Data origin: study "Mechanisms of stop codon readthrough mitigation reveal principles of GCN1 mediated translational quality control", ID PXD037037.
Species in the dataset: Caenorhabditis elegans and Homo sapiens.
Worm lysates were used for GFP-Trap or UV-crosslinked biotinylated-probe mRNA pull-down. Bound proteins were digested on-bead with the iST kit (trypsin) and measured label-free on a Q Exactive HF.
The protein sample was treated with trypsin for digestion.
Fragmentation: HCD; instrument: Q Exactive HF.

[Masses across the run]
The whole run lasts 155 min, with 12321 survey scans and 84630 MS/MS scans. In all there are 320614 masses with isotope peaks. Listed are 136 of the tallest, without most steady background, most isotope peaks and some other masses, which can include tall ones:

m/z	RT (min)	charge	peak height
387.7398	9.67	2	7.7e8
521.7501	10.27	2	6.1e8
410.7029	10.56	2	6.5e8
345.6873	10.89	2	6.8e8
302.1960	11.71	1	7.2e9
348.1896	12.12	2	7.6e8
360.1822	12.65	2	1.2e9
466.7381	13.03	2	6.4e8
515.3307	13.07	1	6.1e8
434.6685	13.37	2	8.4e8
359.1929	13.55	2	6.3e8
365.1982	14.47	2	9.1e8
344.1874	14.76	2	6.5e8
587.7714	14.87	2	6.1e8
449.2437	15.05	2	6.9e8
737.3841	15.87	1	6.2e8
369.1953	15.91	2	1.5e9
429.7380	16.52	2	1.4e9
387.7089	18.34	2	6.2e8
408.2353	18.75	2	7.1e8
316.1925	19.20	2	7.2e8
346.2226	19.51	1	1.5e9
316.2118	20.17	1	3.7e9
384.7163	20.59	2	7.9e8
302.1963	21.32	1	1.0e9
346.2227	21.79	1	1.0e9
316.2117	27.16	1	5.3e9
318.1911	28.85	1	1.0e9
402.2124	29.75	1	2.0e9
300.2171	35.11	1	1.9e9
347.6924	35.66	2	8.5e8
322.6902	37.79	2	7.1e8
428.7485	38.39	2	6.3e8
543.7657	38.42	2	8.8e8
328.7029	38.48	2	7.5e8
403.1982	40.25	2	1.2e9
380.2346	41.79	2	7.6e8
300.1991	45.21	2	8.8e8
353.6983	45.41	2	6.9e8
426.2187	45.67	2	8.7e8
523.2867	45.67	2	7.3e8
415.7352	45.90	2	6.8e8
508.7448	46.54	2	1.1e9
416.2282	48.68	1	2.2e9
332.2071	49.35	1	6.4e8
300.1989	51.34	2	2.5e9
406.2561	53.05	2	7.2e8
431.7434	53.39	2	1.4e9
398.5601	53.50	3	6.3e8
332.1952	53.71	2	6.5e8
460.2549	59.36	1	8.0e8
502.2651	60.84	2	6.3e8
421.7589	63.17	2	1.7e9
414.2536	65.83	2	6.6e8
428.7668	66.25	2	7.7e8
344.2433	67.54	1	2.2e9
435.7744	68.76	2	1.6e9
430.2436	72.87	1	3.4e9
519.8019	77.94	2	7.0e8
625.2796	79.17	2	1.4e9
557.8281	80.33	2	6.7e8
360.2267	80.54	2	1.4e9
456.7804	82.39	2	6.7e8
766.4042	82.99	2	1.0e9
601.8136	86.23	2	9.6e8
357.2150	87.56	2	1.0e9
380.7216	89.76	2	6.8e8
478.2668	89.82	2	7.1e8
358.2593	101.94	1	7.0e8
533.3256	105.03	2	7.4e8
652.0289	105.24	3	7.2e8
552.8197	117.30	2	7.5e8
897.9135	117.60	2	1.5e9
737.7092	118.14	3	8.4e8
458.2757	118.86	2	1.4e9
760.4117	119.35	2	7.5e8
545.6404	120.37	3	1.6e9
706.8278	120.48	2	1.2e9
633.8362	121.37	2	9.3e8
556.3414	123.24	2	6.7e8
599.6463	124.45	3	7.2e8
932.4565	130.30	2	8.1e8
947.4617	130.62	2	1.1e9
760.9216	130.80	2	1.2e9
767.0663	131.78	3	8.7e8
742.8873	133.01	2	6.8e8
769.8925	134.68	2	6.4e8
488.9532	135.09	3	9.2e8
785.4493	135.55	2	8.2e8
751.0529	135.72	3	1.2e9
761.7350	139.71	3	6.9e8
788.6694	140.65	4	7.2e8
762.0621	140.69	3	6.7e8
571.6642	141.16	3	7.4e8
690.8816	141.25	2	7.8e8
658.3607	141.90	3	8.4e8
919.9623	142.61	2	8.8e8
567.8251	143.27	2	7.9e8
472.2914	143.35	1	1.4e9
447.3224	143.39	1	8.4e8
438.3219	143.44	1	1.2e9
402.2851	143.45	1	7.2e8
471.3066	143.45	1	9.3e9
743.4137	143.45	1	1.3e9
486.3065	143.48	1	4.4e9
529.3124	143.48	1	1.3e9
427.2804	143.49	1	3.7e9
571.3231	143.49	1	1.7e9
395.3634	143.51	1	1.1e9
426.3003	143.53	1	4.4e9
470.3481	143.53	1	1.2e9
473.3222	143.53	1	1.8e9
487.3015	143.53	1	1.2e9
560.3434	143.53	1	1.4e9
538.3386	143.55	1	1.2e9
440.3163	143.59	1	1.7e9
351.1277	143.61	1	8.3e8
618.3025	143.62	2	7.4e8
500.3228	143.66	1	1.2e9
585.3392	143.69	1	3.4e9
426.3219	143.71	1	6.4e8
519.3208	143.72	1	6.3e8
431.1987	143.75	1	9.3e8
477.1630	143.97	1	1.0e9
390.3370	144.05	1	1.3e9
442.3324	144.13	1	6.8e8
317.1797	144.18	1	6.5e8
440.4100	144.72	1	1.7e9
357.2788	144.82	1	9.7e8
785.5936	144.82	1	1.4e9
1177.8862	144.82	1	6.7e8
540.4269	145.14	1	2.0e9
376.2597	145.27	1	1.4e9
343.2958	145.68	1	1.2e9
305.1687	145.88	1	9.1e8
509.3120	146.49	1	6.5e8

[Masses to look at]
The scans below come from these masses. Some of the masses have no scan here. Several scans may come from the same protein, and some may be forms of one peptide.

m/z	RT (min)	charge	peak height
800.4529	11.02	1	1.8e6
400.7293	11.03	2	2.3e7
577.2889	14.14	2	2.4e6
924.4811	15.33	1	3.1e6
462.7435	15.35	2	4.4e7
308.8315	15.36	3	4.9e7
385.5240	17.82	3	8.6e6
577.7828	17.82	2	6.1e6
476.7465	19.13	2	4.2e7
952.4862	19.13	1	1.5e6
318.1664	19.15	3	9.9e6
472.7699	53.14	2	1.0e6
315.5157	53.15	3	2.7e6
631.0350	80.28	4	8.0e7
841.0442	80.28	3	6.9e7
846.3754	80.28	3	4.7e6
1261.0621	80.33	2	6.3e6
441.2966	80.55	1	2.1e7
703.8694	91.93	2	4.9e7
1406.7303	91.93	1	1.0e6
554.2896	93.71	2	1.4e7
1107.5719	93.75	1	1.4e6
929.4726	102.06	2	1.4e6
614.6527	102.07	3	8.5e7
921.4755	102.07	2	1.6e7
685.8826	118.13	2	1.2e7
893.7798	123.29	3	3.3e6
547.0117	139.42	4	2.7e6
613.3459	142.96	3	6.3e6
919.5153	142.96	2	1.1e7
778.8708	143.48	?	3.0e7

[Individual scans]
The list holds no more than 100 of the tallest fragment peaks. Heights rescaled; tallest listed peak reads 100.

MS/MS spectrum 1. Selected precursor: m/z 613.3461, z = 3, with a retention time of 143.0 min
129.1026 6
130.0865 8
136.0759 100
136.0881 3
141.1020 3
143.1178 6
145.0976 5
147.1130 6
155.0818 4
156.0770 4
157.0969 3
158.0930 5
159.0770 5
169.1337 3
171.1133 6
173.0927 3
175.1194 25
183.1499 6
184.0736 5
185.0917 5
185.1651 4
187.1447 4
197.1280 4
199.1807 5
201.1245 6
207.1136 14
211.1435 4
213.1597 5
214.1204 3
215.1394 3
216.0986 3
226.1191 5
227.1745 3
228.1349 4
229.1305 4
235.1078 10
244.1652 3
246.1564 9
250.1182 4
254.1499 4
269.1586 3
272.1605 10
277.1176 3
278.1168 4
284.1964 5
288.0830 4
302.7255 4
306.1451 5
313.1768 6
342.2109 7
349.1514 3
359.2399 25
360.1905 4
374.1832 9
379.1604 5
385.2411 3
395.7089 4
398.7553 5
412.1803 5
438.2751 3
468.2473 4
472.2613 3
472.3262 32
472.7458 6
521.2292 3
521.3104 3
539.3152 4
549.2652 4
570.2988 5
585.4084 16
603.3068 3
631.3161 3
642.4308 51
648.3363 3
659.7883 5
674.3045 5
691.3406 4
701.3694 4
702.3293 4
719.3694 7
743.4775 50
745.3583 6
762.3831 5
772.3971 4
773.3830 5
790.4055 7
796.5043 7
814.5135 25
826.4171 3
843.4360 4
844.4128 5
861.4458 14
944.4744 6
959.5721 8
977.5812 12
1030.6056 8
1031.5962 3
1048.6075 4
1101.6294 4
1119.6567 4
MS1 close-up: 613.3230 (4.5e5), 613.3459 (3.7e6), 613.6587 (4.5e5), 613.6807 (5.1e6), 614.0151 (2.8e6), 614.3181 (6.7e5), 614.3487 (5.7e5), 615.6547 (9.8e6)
Peaks accounted for:
a2	129.1026
imm Y	136.0759
int. GL-CO	143.1178
int. AT-CO	145.0976
int. AT-H2O	155.0818
b2	157.0969
y1-NH3	158.0930
int. TG	159.0770
int. GL	171.1133
int. AT	173.0927
y1	175.1194
int. LT-CO	187.1447
int. LT-H2O	197.1280
int. LL-CO	199.1807
int. YA-CO	207.1136
int. AAA	214.1204
int. LT	215.1394
int. TN	216.0986
int. LL	227.1745
y2-NH3	229.1305
int. YA	235.1078
y2	246.1564
int. GLT-H2O	254.1499
int. GLT	272.1605
int. GLL	284.1964
int. YAA	306.1451
y3-NH3	342.2109
int. NYA	349.1514
y3	359.2399
int. TNY	379.1604
y8-H2O++	398.7553
b5-NH3	468.2473
y4	472.3262
y5	585.4084
b6-NH3	631.3161
y6	642.4308
b6	648.3363
b7-H2O	701.3694
b7	719.3694
y7	743.4775
b8-H2O	772.3971
b8-NH3	773.3830
b8	790.4055
y8-H2O	796.5043
y8	814.5135
b9-H2O	843.4360
b9-NH3	844.4128
b9	861.4458
y9-H2O	959.5721
y9	977.5812
y10-H2O	1030.6056
y10-NH3	1031.5962
y10	1048.6075
y11	1119.6567
Proposed sequence: VGLTNYAAAYATGLLLAR
Assignment confidence: 99%
Protein: Large ribosomal subunit protein uL18 (rpl-5, P49405)

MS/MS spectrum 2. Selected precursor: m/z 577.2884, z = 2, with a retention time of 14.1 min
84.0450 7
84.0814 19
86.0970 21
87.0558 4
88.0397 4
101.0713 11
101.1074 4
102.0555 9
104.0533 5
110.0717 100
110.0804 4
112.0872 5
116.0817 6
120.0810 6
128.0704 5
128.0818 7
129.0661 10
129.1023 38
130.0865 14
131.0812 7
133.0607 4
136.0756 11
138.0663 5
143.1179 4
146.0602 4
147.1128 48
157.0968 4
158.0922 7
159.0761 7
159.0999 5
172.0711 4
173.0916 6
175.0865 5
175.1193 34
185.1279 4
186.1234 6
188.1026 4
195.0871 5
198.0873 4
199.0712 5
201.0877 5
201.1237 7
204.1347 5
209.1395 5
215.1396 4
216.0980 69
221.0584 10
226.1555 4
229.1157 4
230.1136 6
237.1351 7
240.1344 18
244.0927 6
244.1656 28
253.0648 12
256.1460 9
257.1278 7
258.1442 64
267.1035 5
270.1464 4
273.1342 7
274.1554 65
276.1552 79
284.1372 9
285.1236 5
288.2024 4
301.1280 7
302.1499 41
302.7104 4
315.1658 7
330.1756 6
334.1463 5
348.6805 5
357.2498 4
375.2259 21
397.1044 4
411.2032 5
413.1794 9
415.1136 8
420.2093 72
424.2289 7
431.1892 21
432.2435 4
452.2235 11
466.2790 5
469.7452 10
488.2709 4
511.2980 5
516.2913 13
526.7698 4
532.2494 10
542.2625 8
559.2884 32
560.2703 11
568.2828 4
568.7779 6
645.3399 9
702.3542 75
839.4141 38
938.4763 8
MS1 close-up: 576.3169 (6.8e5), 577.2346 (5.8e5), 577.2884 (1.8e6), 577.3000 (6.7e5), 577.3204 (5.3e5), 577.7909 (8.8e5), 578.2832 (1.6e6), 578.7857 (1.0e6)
Peaks accounted for:
imm E-H2O	84.0450
imm L/I	86.0970
imm N	87.0558
imm E	102.0555
imm H	110.0717
imm R-NH3	112.0872
y1-NH3	158.0922
y1	175.1193
a2	188.1026
b2-H2O	198.0873
b2-NH3	199.0712
b2	216.0980
int. GEG	244.0927
y2	288.2024
b3	315.1658
y8-H2O++	411.2032
y8++	420.2093
a4	424.2289
b4	452.2235
y9++	469.7452
y5	516.2913
y10++	526.7698
precursor-H2O++	568.2828
precursor-NH3++	568.7779
y6	645.3399
y7	702.3542
y8	839.4141
y9	938.4763
Proposed sequence: TNVHGEGNGIR
Assignment confidence: 99%
Protein: Protein phosphatase ppm-1.A (ppm-1.A, Q19775)

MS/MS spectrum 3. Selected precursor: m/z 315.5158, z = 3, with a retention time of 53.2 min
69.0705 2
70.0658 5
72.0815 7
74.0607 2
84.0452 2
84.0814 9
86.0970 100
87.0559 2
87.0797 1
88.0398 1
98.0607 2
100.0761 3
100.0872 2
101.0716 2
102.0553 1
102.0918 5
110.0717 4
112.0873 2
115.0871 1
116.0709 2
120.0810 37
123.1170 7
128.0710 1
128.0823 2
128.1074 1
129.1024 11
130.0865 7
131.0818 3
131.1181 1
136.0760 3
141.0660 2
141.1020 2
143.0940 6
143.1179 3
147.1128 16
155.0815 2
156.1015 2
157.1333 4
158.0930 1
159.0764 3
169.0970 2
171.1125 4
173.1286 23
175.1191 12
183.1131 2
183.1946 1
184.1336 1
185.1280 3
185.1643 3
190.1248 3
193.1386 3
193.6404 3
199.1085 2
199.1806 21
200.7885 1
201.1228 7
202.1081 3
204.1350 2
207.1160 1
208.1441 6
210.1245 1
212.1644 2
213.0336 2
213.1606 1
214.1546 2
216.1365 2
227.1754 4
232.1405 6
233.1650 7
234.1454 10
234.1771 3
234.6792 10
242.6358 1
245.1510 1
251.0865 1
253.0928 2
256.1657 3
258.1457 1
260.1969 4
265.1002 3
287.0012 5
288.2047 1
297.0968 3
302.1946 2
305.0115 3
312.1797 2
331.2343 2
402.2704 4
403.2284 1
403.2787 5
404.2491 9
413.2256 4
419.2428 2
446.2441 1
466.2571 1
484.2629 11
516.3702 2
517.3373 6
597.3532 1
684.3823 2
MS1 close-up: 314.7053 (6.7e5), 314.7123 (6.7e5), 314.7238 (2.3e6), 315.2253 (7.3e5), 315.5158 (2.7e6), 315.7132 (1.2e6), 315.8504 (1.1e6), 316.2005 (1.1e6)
Peaks accounted for:
imm T	74.0607
imm L/I	86.0970
imm H	110.0717
imm R-NH3	112.0873
imm F	120.0810
y1-NH3	158.0930
y1	175.1191
y3++	207.1160
a2	233.1650
y4++	242.6358
y2	312.1797
y3	413.2256
y4-H2O	466.2571
y4	484.2629
y5	597.3532
y6	684.3823
Proposed sequence: FISLATHR
Assignment confidence: 99%
Protein: EF-hand domain-containing protein (pbo-1, Q9N2Y1)

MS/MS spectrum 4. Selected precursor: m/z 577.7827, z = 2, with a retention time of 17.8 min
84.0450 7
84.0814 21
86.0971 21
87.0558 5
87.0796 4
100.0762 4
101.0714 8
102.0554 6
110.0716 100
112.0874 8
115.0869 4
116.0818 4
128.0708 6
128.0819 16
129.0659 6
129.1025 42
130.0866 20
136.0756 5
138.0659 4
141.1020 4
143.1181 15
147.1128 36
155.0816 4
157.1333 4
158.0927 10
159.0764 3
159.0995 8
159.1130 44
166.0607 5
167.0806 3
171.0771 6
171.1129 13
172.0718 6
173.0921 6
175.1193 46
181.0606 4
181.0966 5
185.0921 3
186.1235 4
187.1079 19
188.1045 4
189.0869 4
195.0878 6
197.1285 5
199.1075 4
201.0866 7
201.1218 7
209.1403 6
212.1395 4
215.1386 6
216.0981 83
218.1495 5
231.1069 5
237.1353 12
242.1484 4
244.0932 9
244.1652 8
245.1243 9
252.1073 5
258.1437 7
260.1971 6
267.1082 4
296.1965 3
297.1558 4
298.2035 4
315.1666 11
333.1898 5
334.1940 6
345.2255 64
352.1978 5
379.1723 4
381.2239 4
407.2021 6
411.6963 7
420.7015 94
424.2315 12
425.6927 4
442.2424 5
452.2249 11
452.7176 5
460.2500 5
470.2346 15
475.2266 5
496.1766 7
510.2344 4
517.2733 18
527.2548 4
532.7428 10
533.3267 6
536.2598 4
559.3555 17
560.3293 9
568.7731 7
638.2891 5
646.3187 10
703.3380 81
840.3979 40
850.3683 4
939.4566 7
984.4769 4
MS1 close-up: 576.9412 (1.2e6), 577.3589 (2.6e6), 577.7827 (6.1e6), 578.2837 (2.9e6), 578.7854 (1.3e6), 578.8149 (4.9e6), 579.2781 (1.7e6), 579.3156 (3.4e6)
Against scan 2, the neutral mass is about 0.99 Da heavier. Shared peaks include scan 2's b2, b3, b4 and y1. Shifted by that mass, divided by the ion's charge: that scan's y5 to 517.2733, y6 to 646.3187, y7 to 703.3380, y8 to 840.3979, y8++ to 420.7015.
Peaks accounted for:
imm E-H2O	84.0450
imm L/I	86.0971
imm N	87.0558
imm E	102.0554
imm H	110.0716
imm R-NH3	112.0874
int. GI-CO	143.1181
y1-NH3	158.0927
int. GI	171.1129
y1	175.1193
a2	188.1045
int. HG	195.0878
int. VH-CO	209.1403
b2	216.0981
int. VH	237.1353
int. GEG	244.0932
b3-H2O	297.1558
b3	315.1666
y3	345.2255
y8-H2O++	411.6963
y8++	420.7015
a4	424.2315
y4-H2O	442.2424
b4	452.2249
y4	460.2500
y9++	470.2346
y5	517.2733
y10++	527.2548
precursor-H2O++	568.7731
b6	638.2891
y6	646.3187
y7	703.3380
y8	840.3979
y9	939.4566
Proposed sequence: TNVHGEGN[+0.9840]GIR
Assignment confidence: 99%
Protein: Protein phosphatase ppm-1.A (ppm-1.A, Q19775)

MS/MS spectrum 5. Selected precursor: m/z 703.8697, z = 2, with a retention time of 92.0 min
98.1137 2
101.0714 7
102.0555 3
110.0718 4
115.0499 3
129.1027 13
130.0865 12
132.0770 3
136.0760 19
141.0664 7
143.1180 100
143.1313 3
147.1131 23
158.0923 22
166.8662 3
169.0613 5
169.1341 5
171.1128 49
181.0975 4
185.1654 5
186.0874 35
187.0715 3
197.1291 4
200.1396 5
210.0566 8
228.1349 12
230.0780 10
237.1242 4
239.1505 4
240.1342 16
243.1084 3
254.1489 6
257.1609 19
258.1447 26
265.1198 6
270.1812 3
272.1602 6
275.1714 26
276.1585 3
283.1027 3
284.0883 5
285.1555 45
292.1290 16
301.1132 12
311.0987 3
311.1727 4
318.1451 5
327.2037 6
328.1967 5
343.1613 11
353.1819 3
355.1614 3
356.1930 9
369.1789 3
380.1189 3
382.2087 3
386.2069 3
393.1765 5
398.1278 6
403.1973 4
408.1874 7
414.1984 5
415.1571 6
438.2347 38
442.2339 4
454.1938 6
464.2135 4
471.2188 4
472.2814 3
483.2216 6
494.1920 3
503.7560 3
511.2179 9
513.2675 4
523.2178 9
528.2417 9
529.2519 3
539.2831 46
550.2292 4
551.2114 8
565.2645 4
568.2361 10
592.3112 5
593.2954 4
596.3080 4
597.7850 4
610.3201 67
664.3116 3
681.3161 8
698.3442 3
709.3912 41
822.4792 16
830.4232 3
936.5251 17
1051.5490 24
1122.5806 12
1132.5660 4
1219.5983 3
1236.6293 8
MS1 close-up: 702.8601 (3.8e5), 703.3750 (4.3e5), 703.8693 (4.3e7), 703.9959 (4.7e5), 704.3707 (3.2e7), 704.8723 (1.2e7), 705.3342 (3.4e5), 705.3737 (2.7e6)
Peaks accounted for:
imm Q	101.0714
y1-H2O	129.1027
y1-NH3	130.0865
imm Y	136.0760
a2	143.1180
y1	147.1131
int. NA-CO	158.0923
b2	171.1128
int. NA	186.0874
int. AD	187.0715
int. LN-CO	200.1396
int. LN	228.1349
int. DN	230.0780
int. TY-CO	237.1242
int. VAT-H2O	254.1489
a3	257.1609
y2-NH3	258.1447
int. TY	265.1198
int. VAT	272.1602
y2	275.1714
b3	285.1555
int. YQ	292.1290
int. NAD	301.1132
int. NLV	327.2037
a4	328.1967
int. DNL	343.1613
b4	356.1930
int. TYQ	393.1765
int. LNAD	414.1984
int. NADN	415.1571
y3	438.2347
b5-NH3	454.1938
int. ATYQ	464.2135
b5	471.2188
y4	539.2831
b6-NH3	568.2361
y5-H2O	592.3112
y5-NH3	593.2954
y5	610.3201
b7-NH3	681.3161
b7	698.3442
y6	709.3912
y7	822.4792
y8	936.5251
y9	1051.5490
y10	1122.5806
b11	1132.5660
y11-NH3	1219.5983
y11	1236.6293
Proposed sequence: GLNADNLVATYQK
Assignment confidence: 99%
Protein: Large ribosomal subunit protein uL18 (rpl-5, P49405)

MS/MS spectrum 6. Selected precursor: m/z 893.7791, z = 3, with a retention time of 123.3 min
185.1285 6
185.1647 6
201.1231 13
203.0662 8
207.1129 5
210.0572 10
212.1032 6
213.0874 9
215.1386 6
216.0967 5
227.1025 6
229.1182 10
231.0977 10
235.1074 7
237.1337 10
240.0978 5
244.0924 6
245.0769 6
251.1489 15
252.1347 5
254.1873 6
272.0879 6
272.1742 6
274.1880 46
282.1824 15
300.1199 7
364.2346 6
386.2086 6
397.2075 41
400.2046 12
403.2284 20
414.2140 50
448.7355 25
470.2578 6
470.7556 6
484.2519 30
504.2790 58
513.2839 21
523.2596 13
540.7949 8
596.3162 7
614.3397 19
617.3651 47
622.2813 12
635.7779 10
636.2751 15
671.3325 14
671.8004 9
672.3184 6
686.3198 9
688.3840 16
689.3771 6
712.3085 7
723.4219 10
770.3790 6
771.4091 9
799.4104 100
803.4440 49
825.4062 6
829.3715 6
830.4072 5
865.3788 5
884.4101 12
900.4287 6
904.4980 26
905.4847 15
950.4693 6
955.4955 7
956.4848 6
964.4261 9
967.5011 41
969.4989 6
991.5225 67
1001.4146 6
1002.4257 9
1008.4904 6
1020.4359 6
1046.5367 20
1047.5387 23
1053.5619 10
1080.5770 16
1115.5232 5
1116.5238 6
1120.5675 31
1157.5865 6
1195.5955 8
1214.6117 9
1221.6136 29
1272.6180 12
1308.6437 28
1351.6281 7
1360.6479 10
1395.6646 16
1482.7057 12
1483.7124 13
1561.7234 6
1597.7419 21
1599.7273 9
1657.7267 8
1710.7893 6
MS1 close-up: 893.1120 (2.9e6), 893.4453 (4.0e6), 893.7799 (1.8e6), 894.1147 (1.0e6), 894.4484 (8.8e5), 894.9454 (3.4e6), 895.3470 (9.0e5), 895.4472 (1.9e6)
Peaks accounted for:
int. AI	185.1285
int. VT	201.1231
int. DS	203.0662
int. TE-H2O	213.0874
int. IT	215.1386
int. ID	229.1182
int. TE	231.0977
int. HV	237.1337
y2	274.1880
int. PAI	282.1824
y3-NH3	386.2086
int. PAID	397.2075
b7++	400.2046
y3	403.2284
b3	414.2140
b8++	448.7355
b9++	484.2519
y4	504.2790
b4	513.2839
b10++	540.7949
b5-H2O	596.3162
b5	614.3397
y5	617.3651
b15-H2O++	770.3790
b7	799.4104
y6	803.4440
y7	904.4980
b9-NH3	950.4693
b9	967.5011
y8	991.5225
b10	1080.5770
y9	1120.5675
b11	1195.5955
y10	1221.6136
y11	1308.6437
y12	1395.6646
y13	1482.7057
y13 M+1	1483.7124
y14	1597.7419
Proposed sequence: LYHVTGQPAIDSSSTESTWITEVR selected as M+2
Assignment confidence: 99%
Protein: Protein pad-1 (pad-1, Q9XW10)

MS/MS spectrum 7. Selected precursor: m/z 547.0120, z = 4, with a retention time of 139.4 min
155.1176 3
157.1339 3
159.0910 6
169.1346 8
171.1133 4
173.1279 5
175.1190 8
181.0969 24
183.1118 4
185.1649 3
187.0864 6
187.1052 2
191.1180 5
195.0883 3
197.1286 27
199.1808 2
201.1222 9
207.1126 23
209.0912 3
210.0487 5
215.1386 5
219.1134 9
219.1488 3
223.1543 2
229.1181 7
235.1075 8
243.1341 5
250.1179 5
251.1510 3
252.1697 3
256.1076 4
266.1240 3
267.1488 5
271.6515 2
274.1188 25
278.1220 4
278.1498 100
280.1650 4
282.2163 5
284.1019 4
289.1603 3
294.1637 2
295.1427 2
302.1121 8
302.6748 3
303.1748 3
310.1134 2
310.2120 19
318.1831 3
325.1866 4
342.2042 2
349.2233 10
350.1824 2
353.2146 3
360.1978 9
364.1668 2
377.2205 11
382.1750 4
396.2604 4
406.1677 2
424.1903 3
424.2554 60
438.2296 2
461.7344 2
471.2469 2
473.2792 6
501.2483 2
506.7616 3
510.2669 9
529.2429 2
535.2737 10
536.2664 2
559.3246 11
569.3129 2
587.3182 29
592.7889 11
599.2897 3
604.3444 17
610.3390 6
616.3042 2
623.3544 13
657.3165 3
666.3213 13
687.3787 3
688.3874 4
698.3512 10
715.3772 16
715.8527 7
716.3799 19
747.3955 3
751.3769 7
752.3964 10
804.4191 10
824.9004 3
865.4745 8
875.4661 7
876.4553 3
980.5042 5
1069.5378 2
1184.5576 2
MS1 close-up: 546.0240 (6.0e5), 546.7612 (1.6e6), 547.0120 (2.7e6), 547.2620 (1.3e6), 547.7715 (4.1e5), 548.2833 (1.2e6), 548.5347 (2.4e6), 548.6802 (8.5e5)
Peaks accounted for:
imm W	159.0910
y1	175.1190
int. GHA	266.1240
a2	274.1188
b2-H2O	284.1019
y2	289.1603
b2	302.1121
int. DGH	310.1134
y3	360.1978
int. SFF-H2O	364.1668
int. SFF	382.1750
y8++	438.2296
y4	473.2792
y14+++	501.2483
y9++	506.7616
y10++	535.2737
y11++	592.7889
y16+++	599.2897
y5	610.3390
y12-H2O++	657.3165
y12++	666.3213
y13++	715.8527
y6	747.3955
y14++	751.3769
y7	804.4191
y15++	824.9004
y8	875.4661
y10	1069.5378
y11	1184.5576
Proposed sequence: DWSFFAVFDGHAGHHIANR selected as M+1
Assignment confidence: 99%
Protein: Protein phosphatase ppm-1.A (ppm-1.A, Q19775)

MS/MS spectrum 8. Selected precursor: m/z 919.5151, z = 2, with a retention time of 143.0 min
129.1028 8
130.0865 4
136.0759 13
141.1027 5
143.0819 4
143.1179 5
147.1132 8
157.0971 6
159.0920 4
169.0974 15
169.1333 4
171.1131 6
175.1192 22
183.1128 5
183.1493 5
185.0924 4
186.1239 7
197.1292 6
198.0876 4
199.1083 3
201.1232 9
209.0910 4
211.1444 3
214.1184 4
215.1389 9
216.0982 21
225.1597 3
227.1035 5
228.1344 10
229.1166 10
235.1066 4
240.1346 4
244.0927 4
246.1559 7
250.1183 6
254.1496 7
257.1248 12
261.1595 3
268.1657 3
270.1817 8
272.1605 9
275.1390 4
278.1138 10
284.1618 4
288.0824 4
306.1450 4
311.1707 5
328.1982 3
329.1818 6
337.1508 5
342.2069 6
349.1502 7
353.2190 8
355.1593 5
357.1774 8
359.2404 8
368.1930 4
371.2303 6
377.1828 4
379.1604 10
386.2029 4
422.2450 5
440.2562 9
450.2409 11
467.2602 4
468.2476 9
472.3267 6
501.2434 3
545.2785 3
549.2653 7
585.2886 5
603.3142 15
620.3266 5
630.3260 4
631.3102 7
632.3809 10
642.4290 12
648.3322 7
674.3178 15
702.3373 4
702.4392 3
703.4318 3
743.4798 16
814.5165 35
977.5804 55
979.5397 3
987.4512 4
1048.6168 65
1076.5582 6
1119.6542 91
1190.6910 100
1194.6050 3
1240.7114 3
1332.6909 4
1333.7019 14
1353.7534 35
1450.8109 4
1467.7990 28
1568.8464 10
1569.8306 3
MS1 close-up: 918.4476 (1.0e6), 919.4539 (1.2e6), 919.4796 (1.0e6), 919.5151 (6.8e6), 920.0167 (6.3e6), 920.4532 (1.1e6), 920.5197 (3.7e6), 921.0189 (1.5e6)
The same neutral mass as scan 1, in a different charge state and at about the same time. Shared peaks include scan 1's y3, y4, y6, y7, y8, y9, y10 and y11.
Peaks accounted for:
a2	129.1028
imm Y	136.0759
int. AA	143.0819
int. GL-CO	143.1179
b2	157.0971
int. GL	171.1131
y1	175.1192
int. LT-H2O	197.1292
int. TN-H2O	198.0876
int. AAA	214.1184
int. LT	215.1389
int. TN	216.0982
int. YA	235.1066
y2	246.1559
int. NY-CO	250.1183
int. GLT-H2O	254.1496
b3	270.1817
int. GLT	272.1605
int. NY	278.1138
int. YAA	306.1450
int. LTN-H2O	311.1707
int. LTN	329.1818
int. NYA	349.1502
b4-H2O	353.2190
y3	359.2404
b4	371.2303
int. YAAA	377.1828
int. TNY	379.1604
int. GLTN	386.2029
b5-H2O	467.2602
b5-NH3	468.2476
y4	472.3267
b6-H2O	630.3260
b6-NH3	631.3102
y6	642.4290
b6	648.3322
y7	743.4798
y8	814.5165
y9	977.5804
y10	1048.6168
y11	1119.6542
y12	1190.6910
y13	1353.7534
y14	1467.7990
y15	1568.8464
Proposed sequence: VGLTNYAAAYATGLLLAR
Assignment confidence: 99%
Protein: Large ribosomal subunit protein uL18 (rpl-5, P49405)

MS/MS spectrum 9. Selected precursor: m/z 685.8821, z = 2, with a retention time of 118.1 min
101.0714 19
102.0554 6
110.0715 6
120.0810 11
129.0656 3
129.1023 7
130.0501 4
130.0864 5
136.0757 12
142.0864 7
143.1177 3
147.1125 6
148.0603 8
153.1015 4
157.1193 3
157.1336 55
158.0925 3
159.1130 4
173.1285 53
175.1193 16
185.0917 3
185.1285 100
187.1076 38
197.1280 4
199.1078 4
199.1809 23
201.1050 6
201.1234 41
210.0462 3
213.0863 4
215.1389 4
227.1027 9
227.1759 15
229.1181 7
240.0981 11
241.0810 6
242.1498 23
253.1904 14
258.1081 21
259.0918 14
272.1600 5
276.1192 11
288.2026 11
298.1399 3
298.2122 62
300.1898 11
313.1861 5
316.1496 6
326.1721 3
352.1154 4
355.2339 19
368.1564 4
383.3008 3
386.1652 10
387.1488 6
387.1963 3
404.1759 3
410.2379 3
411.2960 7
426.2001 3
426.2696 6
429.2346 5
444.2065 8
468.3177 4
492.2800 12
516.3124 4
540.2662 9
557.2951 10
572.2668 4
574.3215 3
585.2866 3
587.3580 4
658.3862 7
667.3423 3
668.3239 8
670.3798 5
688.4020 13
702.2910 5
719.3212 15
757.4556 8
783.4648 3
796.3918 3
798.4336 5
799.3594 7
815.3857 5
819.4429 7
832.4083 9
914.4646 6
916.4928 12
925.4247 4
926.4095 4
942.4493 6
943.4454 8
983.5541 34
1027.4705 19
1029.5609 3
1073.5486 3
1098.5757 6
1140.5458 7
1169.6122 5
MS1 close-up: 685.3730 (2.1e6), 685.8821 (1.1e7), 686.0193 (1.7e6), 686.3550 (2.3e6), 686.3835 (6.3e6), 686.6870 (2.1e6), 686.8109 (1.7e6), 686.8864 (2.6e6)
Peaks accounted for:
imm Q	101.0714
imm E	102.0554
y1-H2O	130.0501
y1	148.0603
a2	157.1336
b2	185.1285
y2-H2O	258.1081
y2-NH3	259.0918
y2	276.1192
b3	298.2122
int. LLQ	355.2339
a4	383.3008
y3-H2O	386.1652
y3-NH3	387.1488
y3	404.1759
b4	411.2960
int. K[+58.0055]EQ-H2O	426.2001
int. LK[+58.0055]E	429.2346
int. K[+58.0055]EQ	444.2065
int. LLLQ	468.3177
int. QLK[+58.0055]E	557.2951
int. K[+58.0055]EQQ	572.2668
y5-NH3	702.2910
y5	719.3212
y6-NH3	815.3857
y6	832.4083
y7-H2O	942.4493
y7-NH3	943.4454
y8	1073.5486
y9-NH3	1169.6122
Proposed sequence: ALLLQLK[+58.0055]EQQE
Assignment confidence: 75%
Protein: Large ribosomal subunit protein uL18 (rpl-5, P49405), if the peptide is right

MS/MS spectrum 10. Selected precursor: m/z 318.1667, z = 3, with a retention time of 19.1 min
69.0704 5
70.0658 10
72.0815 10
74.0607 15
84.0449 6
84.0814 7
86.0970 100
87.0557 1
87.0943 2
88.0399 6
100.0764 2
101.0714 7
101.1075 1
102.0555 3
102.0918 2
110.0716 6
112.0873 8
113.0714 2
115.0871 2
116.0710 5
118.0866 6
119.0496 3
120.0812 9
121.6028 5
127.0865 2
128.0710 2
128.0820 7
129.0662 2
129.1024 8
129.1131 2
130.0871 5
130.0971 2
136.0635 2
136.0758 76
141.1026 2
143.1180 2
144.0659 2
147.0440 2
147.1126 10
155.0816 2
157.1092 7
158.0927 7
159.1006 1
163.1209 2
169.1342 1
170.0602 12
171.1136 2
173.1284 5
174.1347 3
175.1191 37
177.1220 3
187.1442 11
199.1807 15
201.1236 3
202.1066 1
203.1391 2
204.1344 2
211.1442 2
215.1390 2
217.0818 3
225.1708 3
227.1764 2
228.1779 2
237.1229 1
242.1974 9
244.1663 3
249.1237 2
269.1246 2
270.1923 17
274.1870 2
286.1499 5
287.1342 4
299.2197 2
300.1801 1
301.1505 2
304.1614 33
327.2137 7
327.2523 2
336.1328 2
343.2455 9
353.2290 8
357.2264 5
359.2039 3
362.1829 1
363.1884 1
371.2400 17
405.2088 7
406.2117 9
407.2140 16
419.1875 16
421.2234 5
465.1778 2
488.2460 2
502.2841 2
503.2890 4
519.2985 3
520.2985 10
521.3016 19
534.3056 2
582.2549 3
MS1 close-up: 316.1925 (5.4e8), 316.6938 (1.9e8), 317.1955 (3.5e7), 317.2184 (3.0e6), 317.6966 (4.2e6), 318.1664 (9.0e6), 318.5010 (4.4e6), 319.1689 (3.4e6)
Peaks accounted for:
imm T	74.0607
imm E-H2O	84.0449
imm L/I	86.0970
imm D	88.0399
imm E	102.0555
imm R-NH3	112.0873
b2-NH3++	127.0865
a1	129.1131
imm Y	136.0758
y1-H2O	157.1092
y1-NH3	158.0927
y1	175.1191
int. LT-CO	187.1442
int. LT	215.1390
a2	242.1974
b2	270.1923
y2-H2O	286.1499
y2-NH3	287.1342
y2	304.1614
a3	343.2455
b3-H2O	353.2290
b3	371.2400
y3	419.1875
b4	534.3056
y4	582.2549
Proposed sequence: RLTYDER
Assignment confidence: 99%
Protein: Large ribosomal subunit protein uL18 (rpl-5, P49405)

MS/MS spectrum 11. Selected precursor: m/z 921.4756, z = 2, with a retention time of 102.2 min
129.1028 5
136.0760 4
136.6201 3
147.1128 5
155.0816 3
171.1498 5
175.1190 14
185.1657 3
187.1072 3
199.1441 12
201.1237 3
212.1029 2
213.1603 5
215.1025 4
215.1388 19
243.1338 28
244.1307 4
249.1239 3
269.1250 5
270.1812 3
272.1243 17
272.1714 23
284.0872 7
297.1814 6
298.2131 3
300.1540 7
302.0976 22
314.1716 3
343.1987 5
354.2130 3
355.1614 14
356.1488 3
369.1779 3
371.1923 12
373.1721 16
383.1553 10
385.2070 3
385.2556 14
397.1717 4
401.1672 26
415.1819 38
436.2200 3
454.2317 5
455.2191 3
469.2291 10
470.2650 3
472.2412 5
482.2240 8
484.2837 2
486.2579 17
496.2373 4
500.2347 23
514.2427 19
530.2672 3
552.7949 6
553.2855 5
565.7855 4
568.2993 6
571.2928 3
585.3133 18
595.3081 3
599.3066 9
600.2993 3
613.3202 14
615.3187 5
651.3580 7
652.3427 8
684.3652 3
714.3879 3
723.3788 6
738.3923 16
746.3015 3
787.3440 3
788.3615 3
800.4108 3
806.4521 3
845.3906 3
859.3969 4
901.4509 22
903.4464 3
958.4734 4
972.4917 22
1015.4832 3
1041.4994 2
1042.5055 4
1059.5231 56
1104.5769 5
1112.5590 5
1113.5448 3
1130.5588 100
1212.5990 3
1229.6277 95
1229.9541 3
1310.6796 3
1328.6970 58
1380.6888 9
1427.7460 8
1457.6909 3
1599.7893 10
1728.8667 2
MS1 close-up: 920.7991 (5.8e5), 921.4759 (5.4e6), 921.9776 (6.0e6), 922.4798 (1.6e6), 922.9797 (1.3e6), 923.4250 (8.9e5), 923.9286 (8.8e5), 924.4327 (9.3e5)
Peaks accounted for:
imm Y	136.0760
int. VV-CO	171.1498
y1	175.1190
int. DV-CO	187.1072
int. VV	199.1441
int. DV	215.1025
a2	215.1388
b2	243.1338
int. VVA	270.1812
int. GDV	272.1243
y2	272.1714
int. EGD-H2O	284.0872
int. VVV	298.2131
b3	300.1540
int. EGD	302.0976
int. DVV	314.1716
int. GDVV	371.1923
y3	385.2556
b4-H2O	397.1717
int. EGDV	401.1672
b4	415.1819
b5-H2O	496.2373
y9++	530.2672
y10++	565.7855
b6-H2O	595.3081
b6	613.3202
y11++	615.3187
y5	651.3580
y13++	714.3879
y6	738.3923
y15++	800.4108
y7	901.4509
y8	972.4917
y9-NH3	1042.5055
y9	1059.5231
y10-H2O	1112.5590
y10-NH3	1113.5448
y10	1130.5588
y11-NH3	1212.5990
y11	1229.6277
y12-H2O	1310.6796
y12	1328.6970
b14	1457.6909
y16	1728.8667
Proposed sequence: IEGDVVVASAYSHELPR
Assignment confidence: 99%
Protein: Large ribosomal subunit protein uL18 (rpl-5, P49405)

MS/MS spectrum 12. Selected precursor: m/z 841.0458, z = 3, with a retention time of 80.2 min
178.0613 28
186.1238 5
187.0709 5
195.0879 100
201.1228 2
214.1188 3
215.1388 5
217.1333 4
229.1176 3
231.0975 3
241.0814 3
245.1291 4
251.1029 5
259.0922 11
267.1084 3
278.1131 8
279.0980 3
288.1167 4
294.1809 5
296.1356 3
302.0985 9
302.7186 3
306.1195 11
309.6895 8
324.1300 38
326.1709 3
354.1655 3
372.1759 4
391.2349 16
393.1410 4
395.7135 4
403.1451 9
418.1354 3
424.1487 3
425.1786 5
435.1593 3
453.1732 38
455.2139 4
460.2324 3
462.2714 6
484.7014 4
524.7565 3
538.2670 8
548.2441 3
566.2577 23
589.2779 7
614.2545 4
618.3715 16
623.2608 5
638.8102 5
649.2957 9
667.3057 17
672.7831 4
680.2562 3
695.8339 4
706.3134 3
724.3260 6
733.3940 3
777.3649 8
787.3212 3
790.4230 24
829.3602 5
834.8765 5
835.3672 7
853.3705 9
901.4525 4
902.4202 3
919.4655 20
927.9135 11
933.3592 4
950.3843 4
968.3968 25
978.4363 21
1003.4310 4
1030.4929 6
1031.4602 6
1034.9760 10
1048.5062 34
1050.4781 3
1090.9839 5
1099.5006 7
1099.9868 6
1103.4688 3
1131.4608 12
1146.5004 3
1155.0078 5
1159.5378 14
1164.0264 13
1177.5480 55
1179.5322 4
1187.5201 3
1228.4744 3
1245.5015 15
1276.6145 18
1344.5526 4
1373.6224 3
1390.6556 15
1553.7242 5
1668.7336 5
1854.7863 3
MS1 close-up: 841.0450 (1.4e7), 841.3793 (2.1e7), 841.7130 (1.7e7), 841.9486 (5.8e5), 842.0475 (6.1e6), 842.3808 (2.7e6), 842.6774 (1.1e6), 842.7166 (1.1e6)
Peaks accounted for:
int. NV-CO	186.1238
int. GE	187.0709
b2	195.0879
int. VE-CO	201.1228
int. NV	214.1188
int. LT	215.1388
int. PF-CO	217.1333
int. VE	229.1176
int. EE-CO	231.0975
int. EE-H2O	241.0814
int. PF	245.1291
int. DY-CO	251.1029
int. EE	259.0922
int. HE	267.1084
int. YN	278.1131
int. DY	279.0980
int. TGE	288.1167
y2	294.1809
a3	296.1356
int. GED	302.0985
b3-H2O	306.1195
y5++	309.6895
b3	324.1300
int. EEL-H2O	354.1655
int. EEL	372.1759
y3	391.2349
int. DYN	393.1410
y7++	395.7135
int. TGED	403.1451
a4	425.1786
b4-H2O	435.1593
b4	453.1732
y8++	460.2324
y4	462.2714
b9++	484.7014
y9++	524.7565
b5-H2O	548.2441
b5	566.2577
y10++	589.2779
b11-H2O++	614.2545
y5	618.3715
b11++	623.2608
y11++	638.8102
b6-H2O	649.2957
b6	667.3057
b12++	672.7831
y12++	695.8339
b7-H2O	706.3134
b7	724.3260
y6	733.3940
y13++	777.3649
y7	790.4230
y14++	834.8765
precursor-NH3+++	835.3672
b8	853.3705
y8-H2O	901.4525
y8	919.4655
y16++	927.9135
b9-H2O	950.3843
b9	968.3968
y17++	978.4363
y9-H2O	1030.4929
y18++	1034.9760
y9	1048.5062
y19-NH3++	1090.9839
y19++	1099.5006
a10	1103.4688
b10	1131.4608
y20-H2O++	1155.0078
y10-H2O	1159.5378
y20++	1164.0264
y10	1177.5480
b11-NH3	1228.4744
b11	1245.5015
y11	1276.6145
y12-NH3	1373.6224
y12	1390.6556
y13	1553.7242
y14	1668.7336
Proposed sequence: GHEELTGEDYNVEEEGDRAPFK
Assignment confidence: 99%
Protein: Large ribosomal subunit protein uL18 (rpl-5, P49405)

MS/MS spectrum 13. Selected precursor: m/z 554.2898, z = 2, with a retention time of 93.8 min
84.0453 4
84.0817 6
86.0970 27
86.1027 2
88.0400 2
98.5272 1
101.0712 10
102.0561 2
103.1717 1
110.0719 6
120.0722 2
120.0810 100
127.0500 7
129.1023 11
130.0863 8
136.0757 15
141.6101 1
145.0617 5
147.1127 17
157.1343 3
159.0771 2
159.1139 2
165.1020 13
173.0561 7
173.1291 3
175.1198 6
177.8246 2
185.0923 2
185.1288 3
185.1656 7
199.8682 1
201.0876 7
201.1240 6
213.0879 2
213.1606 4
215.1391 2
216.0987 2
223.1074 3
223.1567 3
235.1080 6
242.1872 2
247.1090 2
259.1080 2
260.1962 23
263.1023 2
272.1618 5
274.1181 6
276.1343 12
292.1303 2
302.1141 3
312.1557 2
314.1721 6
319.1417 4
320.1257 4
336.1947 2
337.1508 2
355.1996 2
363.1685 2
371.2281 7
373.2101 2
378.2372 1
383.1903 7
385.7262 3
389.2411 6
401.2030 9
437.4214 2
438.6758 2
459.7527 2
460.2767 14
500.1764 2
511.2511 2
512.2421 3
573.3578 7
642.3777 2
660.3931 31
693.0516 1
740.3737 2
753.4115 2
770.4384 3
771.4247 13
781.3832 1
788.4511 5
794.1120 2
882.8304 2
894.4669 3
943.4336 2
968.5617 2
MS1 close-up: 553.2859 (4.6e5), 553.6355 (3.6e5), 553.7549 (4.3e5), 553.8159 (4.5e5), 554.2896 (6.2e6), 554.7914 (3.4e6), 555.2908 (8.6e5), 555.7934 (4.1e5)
Peaks accounted for:
imm E-H2O	84.0453
imm K-NH3	84.0817
imm L/I	86.0970
imm D	88.0400
imm Q	101.0712
imm E	102.0561
imm F	120.0810
y1-H2O	129.1023
y1-NH3	130.0863
a2	145.0617
y1	147.1127
int. IA-CO	157.1343
b2	173.0561
int. SI-CO	173.1291
int. IA	185.1288
int. AE	201.0876
int. SI	201.1240
int. QS	216.0987
int. DF-CO	235.1080
y2-H2O	242.1872
y2	260.1962
int. DF	263.1023
int. SIA	272.1618
int. FQ	276.1343
a3	292.1303
b3-H2O	302.1141
int. IAE	314.1721
b3	320.1257
int. FQS	363.1685
y3-H2O	371.2281
y7-H2O++	385.7262
y3	389.2411
int. SIAE	401.2030
y8-NH3++	459.7527
y4	460.2767
y5	573.3578
y6-H2O	642.3777
y6	660.3931
y7-H2O	770.4384
y7-NH3	771.4247
y7	788.4511
Proposed sequence: GDFQSIAELK
Assignment confidence: 99%
Protein: EF-hand domain-containing protein (pbo-1, Q9N2Y1)

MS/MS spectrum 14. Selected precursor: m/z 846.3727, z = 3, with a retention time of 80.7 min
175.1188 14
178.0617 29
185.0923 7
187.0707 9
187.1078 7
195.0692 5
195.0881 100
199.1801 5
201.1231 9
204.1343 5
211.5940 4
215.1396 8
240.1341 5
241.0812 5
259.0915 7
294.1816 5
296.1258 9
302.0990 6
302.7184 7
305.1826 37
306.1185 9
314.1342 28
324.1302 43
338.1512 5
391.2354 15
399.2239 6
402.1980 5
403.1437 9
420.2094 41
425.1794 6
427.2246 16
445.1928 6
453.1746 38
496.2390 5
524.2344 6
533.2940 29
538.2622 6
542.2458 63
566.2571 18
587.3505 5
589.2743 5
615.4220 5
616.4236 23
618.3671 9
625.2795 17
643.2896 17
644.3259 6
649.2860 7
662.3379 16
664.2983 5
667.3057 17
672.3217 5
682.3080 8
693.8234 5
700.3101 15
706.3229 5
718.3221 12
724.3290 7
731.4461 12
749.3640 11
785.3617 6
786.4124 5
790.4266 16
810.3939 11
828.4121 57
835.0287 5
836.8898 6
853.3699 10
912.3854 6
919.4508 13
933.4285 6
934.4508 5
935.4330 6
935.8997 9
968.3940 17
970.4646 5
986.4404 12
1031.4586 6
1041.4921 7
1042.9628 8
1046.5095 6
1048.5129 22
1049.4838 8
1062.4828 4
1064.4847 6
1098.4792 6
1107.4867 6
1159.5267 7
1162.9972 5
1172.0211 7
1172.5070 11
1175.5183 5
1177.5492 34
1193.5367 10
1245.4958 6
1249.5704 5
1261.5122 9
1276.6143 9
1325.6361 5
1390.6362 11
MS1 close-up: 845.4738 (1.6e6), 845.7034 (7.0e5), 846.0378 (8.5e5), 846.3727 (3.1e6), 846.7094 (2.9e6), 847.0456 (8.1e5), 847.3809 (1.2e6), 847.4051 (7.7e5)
Peaks accounted for: no assignments
Proposed sequence: unknown

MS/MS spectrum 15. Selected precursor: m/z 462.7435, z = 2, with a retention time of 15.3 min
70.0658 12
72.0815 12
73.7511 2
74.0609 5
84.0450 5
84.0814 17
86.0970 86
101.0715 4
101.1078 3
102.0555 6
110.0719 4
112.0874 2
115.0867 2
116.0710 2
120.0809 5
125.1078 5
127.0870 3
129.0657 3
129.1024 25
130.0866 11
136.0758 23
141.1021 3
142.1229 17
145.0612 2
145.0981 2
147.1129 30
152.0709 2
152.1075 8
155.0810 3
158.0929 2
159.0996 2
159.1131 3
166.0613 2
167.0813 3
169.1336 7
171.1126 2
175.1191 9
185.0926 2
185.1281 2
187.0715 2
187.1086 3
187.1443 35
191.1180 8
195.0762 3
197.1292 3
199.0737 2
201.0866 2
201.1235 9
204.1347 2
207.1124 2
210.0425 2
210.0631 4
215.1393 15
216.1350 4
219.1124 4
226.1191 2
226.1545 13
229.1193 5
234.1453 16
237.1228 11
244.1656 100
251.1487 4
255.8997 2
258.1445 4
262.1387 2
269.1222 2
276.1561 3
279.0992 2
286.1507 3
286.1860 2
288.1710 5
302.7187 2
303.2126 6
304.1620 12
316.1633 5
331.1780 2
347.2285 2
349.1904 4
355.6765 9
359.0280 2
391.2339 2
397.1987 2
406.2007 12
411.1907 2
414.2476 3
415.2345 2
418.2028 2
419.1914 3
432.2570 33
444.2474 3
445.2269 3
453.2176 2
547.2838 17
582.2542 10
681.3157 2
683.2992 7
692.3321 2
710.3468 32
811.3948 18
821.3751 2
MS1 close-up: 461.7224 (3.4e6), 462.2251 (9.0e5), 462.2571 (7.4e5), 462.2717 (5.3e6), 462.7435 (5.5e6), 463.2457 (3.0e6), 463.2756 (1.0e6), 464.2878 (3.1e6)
Peaks accounted for:
imm T	74.0609
imm E-H2O	84.0450
imm K-NH3	84.0814
imm L/I	86.0970
imm K	101.1078
imm E	102.0555
imm R-NH3	112.0874
y1-H2O	129.1024
y1-NH3	130.0866
imm Y	136.0758
y1	147.1129
a2	187.1443
b2-H2O	197.1292
b2	215.1393
int. YD	279.0992
int. ER	286.1507
y2-NH3	286.1860
y2	303.2126
y5++	355.6765
y6-H2O++	397.1987
y6++	406.2007
y3-H2O	414.2476
y3-NH3	415.2345
y3	432.2570
y4	547.2838
y5-H2O	692.3321
y5	710.3468
y6	811.3948
Proposed sequence: LTYDERK
Assignment confidence: 99%
Protein: Large ribosomal subunit protein uL18 (rpl-5, P49405)

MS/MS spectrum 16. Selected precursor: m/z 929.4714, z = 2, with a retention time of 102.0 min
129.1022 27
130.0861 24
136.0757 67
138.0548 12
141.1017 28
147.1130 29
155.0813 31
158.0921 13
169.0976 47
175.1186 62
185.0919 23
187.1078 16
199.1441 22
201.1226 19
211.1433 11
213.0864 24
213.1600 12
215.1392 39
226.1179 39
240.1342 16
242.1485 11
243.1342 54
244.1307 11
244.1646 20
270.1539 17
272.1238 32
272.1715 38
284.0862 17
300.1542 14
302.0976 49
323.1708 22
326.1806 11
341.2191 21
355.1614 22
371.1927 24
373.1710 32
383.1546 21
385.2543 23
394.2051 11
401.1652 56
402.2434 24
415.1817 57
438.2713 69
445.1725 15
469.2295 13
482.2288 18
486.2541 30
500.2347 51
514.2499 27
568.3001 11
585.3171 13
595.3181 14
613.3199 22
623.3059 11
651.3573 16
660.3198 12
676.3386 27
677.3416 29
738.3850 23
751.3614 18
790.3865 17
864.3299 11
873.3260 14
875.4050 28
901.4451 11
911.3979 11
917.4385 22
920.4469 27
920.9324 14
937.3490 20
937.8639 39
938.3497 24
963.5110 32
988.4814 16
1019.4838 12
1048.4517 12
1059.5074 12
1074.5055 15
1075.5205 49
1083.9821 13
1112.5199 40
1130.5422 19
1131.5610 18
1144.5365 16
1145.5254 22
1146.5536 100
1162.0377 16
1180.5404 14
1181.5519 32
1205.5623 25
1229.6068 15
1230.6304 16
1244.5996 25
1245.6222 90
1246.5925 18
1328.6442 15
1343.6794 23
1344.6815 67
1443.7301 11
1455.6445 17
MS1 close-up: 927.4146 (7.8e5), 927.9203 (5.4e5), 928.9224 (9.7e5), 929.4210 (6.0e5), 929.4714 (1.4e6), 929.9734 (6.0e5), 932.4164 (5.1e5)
Peaks accounted for: no assignments
Proposed sequence: no reliable match

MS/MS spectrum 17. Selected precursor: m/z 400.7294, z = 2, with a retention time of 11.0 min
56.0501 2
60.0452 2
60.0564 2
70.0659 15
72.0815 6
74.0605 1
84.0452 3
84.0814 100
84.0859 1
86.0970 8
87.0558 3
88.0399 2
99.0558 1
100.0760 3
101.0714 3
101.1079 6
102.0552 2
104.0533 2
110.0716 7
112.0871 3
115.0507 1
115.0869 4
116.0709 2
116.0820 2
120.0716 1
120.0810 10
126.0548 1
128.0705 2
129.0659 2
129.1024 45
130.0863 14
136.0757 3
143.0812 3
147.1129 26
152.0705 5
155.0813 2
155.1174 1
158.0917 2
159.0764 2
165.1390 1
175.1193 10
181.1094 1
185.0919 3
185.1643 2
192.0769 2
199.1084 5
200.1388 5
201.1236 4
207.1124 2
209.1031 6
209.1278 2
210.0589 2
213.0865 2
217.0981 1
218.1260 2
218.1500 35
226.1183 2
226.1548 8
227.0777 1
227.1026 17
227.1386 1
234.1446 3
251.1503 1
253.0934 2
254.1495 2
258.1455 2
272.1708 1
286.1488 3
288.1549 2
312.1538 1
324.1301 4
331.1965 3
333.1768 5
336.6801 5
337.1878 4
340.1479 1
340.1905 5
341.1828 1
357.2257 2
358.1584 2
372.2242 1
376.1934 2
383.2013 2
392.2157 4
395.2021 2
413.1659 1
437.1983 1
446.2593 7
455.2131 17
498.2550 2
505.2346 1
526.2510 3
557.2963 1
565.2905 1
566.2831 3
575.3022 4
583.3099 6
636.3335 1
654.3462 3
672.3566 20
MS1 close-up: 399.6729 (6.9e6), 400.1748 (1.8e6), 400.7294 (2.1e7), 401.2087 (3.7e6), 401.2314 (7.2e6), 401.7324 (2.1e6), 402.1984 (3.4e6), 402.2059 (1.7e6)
Peaks accounted for:
imm P	70.0659
imm E-H2O	84.0452
imm K-NH3	84.0814
imm L/I	86.0970
imm D	88.0399
a1	101.1079
imm E	102.0552
y1-H2O	129.1024
y1-NH3	130.0863
y1	147.1129
y2-H2O	200.1388
y2-NH3	201.1236
b2-NH3	209.1278
y2	218.1500
b2	226.1548
b4-NH3++	227.1026
y5++	288.1549
y6++	336.6801
int. DEI-H2O	340.1479
b3	341.1828
int. DEI	358.1584
precursor-NH3++	392.2157
int. PDEI	455.2131
int. PDEIA	526.2510
y5-H2O	557.2963
b5-NH3	566.2831
y5	575.3022
b5	583.3099
b6-H2O	636.3335
b6	654.3462
y6	672.3566
Proposed sequence: KPDEIAK
Assignment confidence: 85%
Alternatives: KPDELAK (5%)
The I/L forms fit the peaks equally well.
Protein: glutathione transferase (gst-37, Q9BPM4)

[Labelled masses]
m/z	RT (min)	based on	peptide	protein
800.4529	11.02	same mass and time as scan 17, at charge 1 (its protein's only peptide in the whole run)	KPDEIAK	gst-37 (rests on one peptide)
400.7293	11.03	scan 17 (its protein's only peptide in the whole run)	KPDEIAK	gst-37 (rests on one peptide)
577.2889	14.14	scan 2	TNVHGEGNGIR	ppm-1.A
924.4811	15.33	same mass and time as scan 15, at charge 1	LTYDERK	rpl-5
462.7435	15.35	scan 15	LTYDERK	rpl-5
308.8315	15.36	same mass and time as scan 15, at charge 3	LTYDERK	rpl-5
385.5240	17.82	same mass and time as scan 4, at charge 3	TNVHGEGN[+0.9840]GIR	ppm-1.A
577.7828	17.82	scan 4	TNVHGEGN[+0.9840]GIR	ppm-1.A
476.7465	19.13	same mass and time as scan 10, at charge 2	RLTYDER	rpl-5
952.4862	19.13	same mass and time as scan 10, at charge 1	RLTYDER	rpl-5
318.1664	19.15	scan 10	RLTYDER	rpl-5
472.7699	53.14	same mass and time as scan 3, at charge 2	FISLATHR	pbo-1
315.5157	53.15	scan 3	FISLATHR	pbo-1
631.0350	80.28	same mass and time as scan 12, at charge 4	GHEELTGEDYNVEEEGDRAPFK	rpl-5
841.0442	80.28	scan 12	GHEELTGEDYNVEEEGDRAPFK	rpl-5
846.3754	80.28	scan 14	unknown	-
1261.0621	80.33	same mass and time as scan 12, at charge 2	GHEELTGEDYNVEEEGDRAPFK	rpl-5
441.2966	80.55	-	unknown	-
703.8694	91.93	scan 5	GLNADNLVATYQK	rpl-5
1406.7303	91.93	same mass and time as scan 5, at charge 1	GLNADNLVATYQK	rpl-5
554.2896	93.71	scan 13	GDFQSIAELK	pbo-1
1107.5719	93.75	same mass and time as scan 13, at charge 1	GDFQSIAELK	pbo-1
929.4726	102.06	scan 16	unknown	-
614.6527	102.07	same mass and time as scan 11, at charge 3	IEGDVVVASAYSHELPR	rpl-5
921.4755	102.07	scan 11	IEGDVVVASAYSHELPR	rpl-5
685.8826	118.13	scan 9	ALLLQLK[+58.0055]EQQE (uncertain)	rpl-5, if the peptide is right
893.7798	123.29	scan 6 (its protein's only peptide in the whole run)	LYHVTGQPAIDSSSTESTWITEVR selected as M+2	pad-1 (rests on one peptide)
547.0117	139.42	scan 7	DWSFFAVFDGHAGHHIANR selected as M+1	ppm-1.A
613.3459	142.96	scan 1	VGLTNYAAAYATGLLLAR	rpl-5
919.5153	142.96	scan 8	VGLTNYAAAYATGLLLAR	rpl-5
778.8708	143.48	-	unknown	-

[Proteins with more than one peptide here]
- Scans 1, 5, 8, 10, 11, 12 and 15: 6 peptides of Large ribosomal subunit protein uL18 (rpl-5, P49405). These scans cover residues 69-85, 90-107, 121-142, 229-241 and 268-275 of its 293 residues. Scan 9 may belong here too.
- Scans 2, 4 and 7: 2 peptides of Protein phosphatase ppm-1.A (ppm-1.A, Q19775). These scans cover residues 96-106 and 137-155 of its 468 residues.
- Scans 3 and 13: 2 peptides of EF-hand domain-containing protein (pbo-1, Q9N2Y1). These scans cover residues 34-41 and 53-62 of its 196 residues.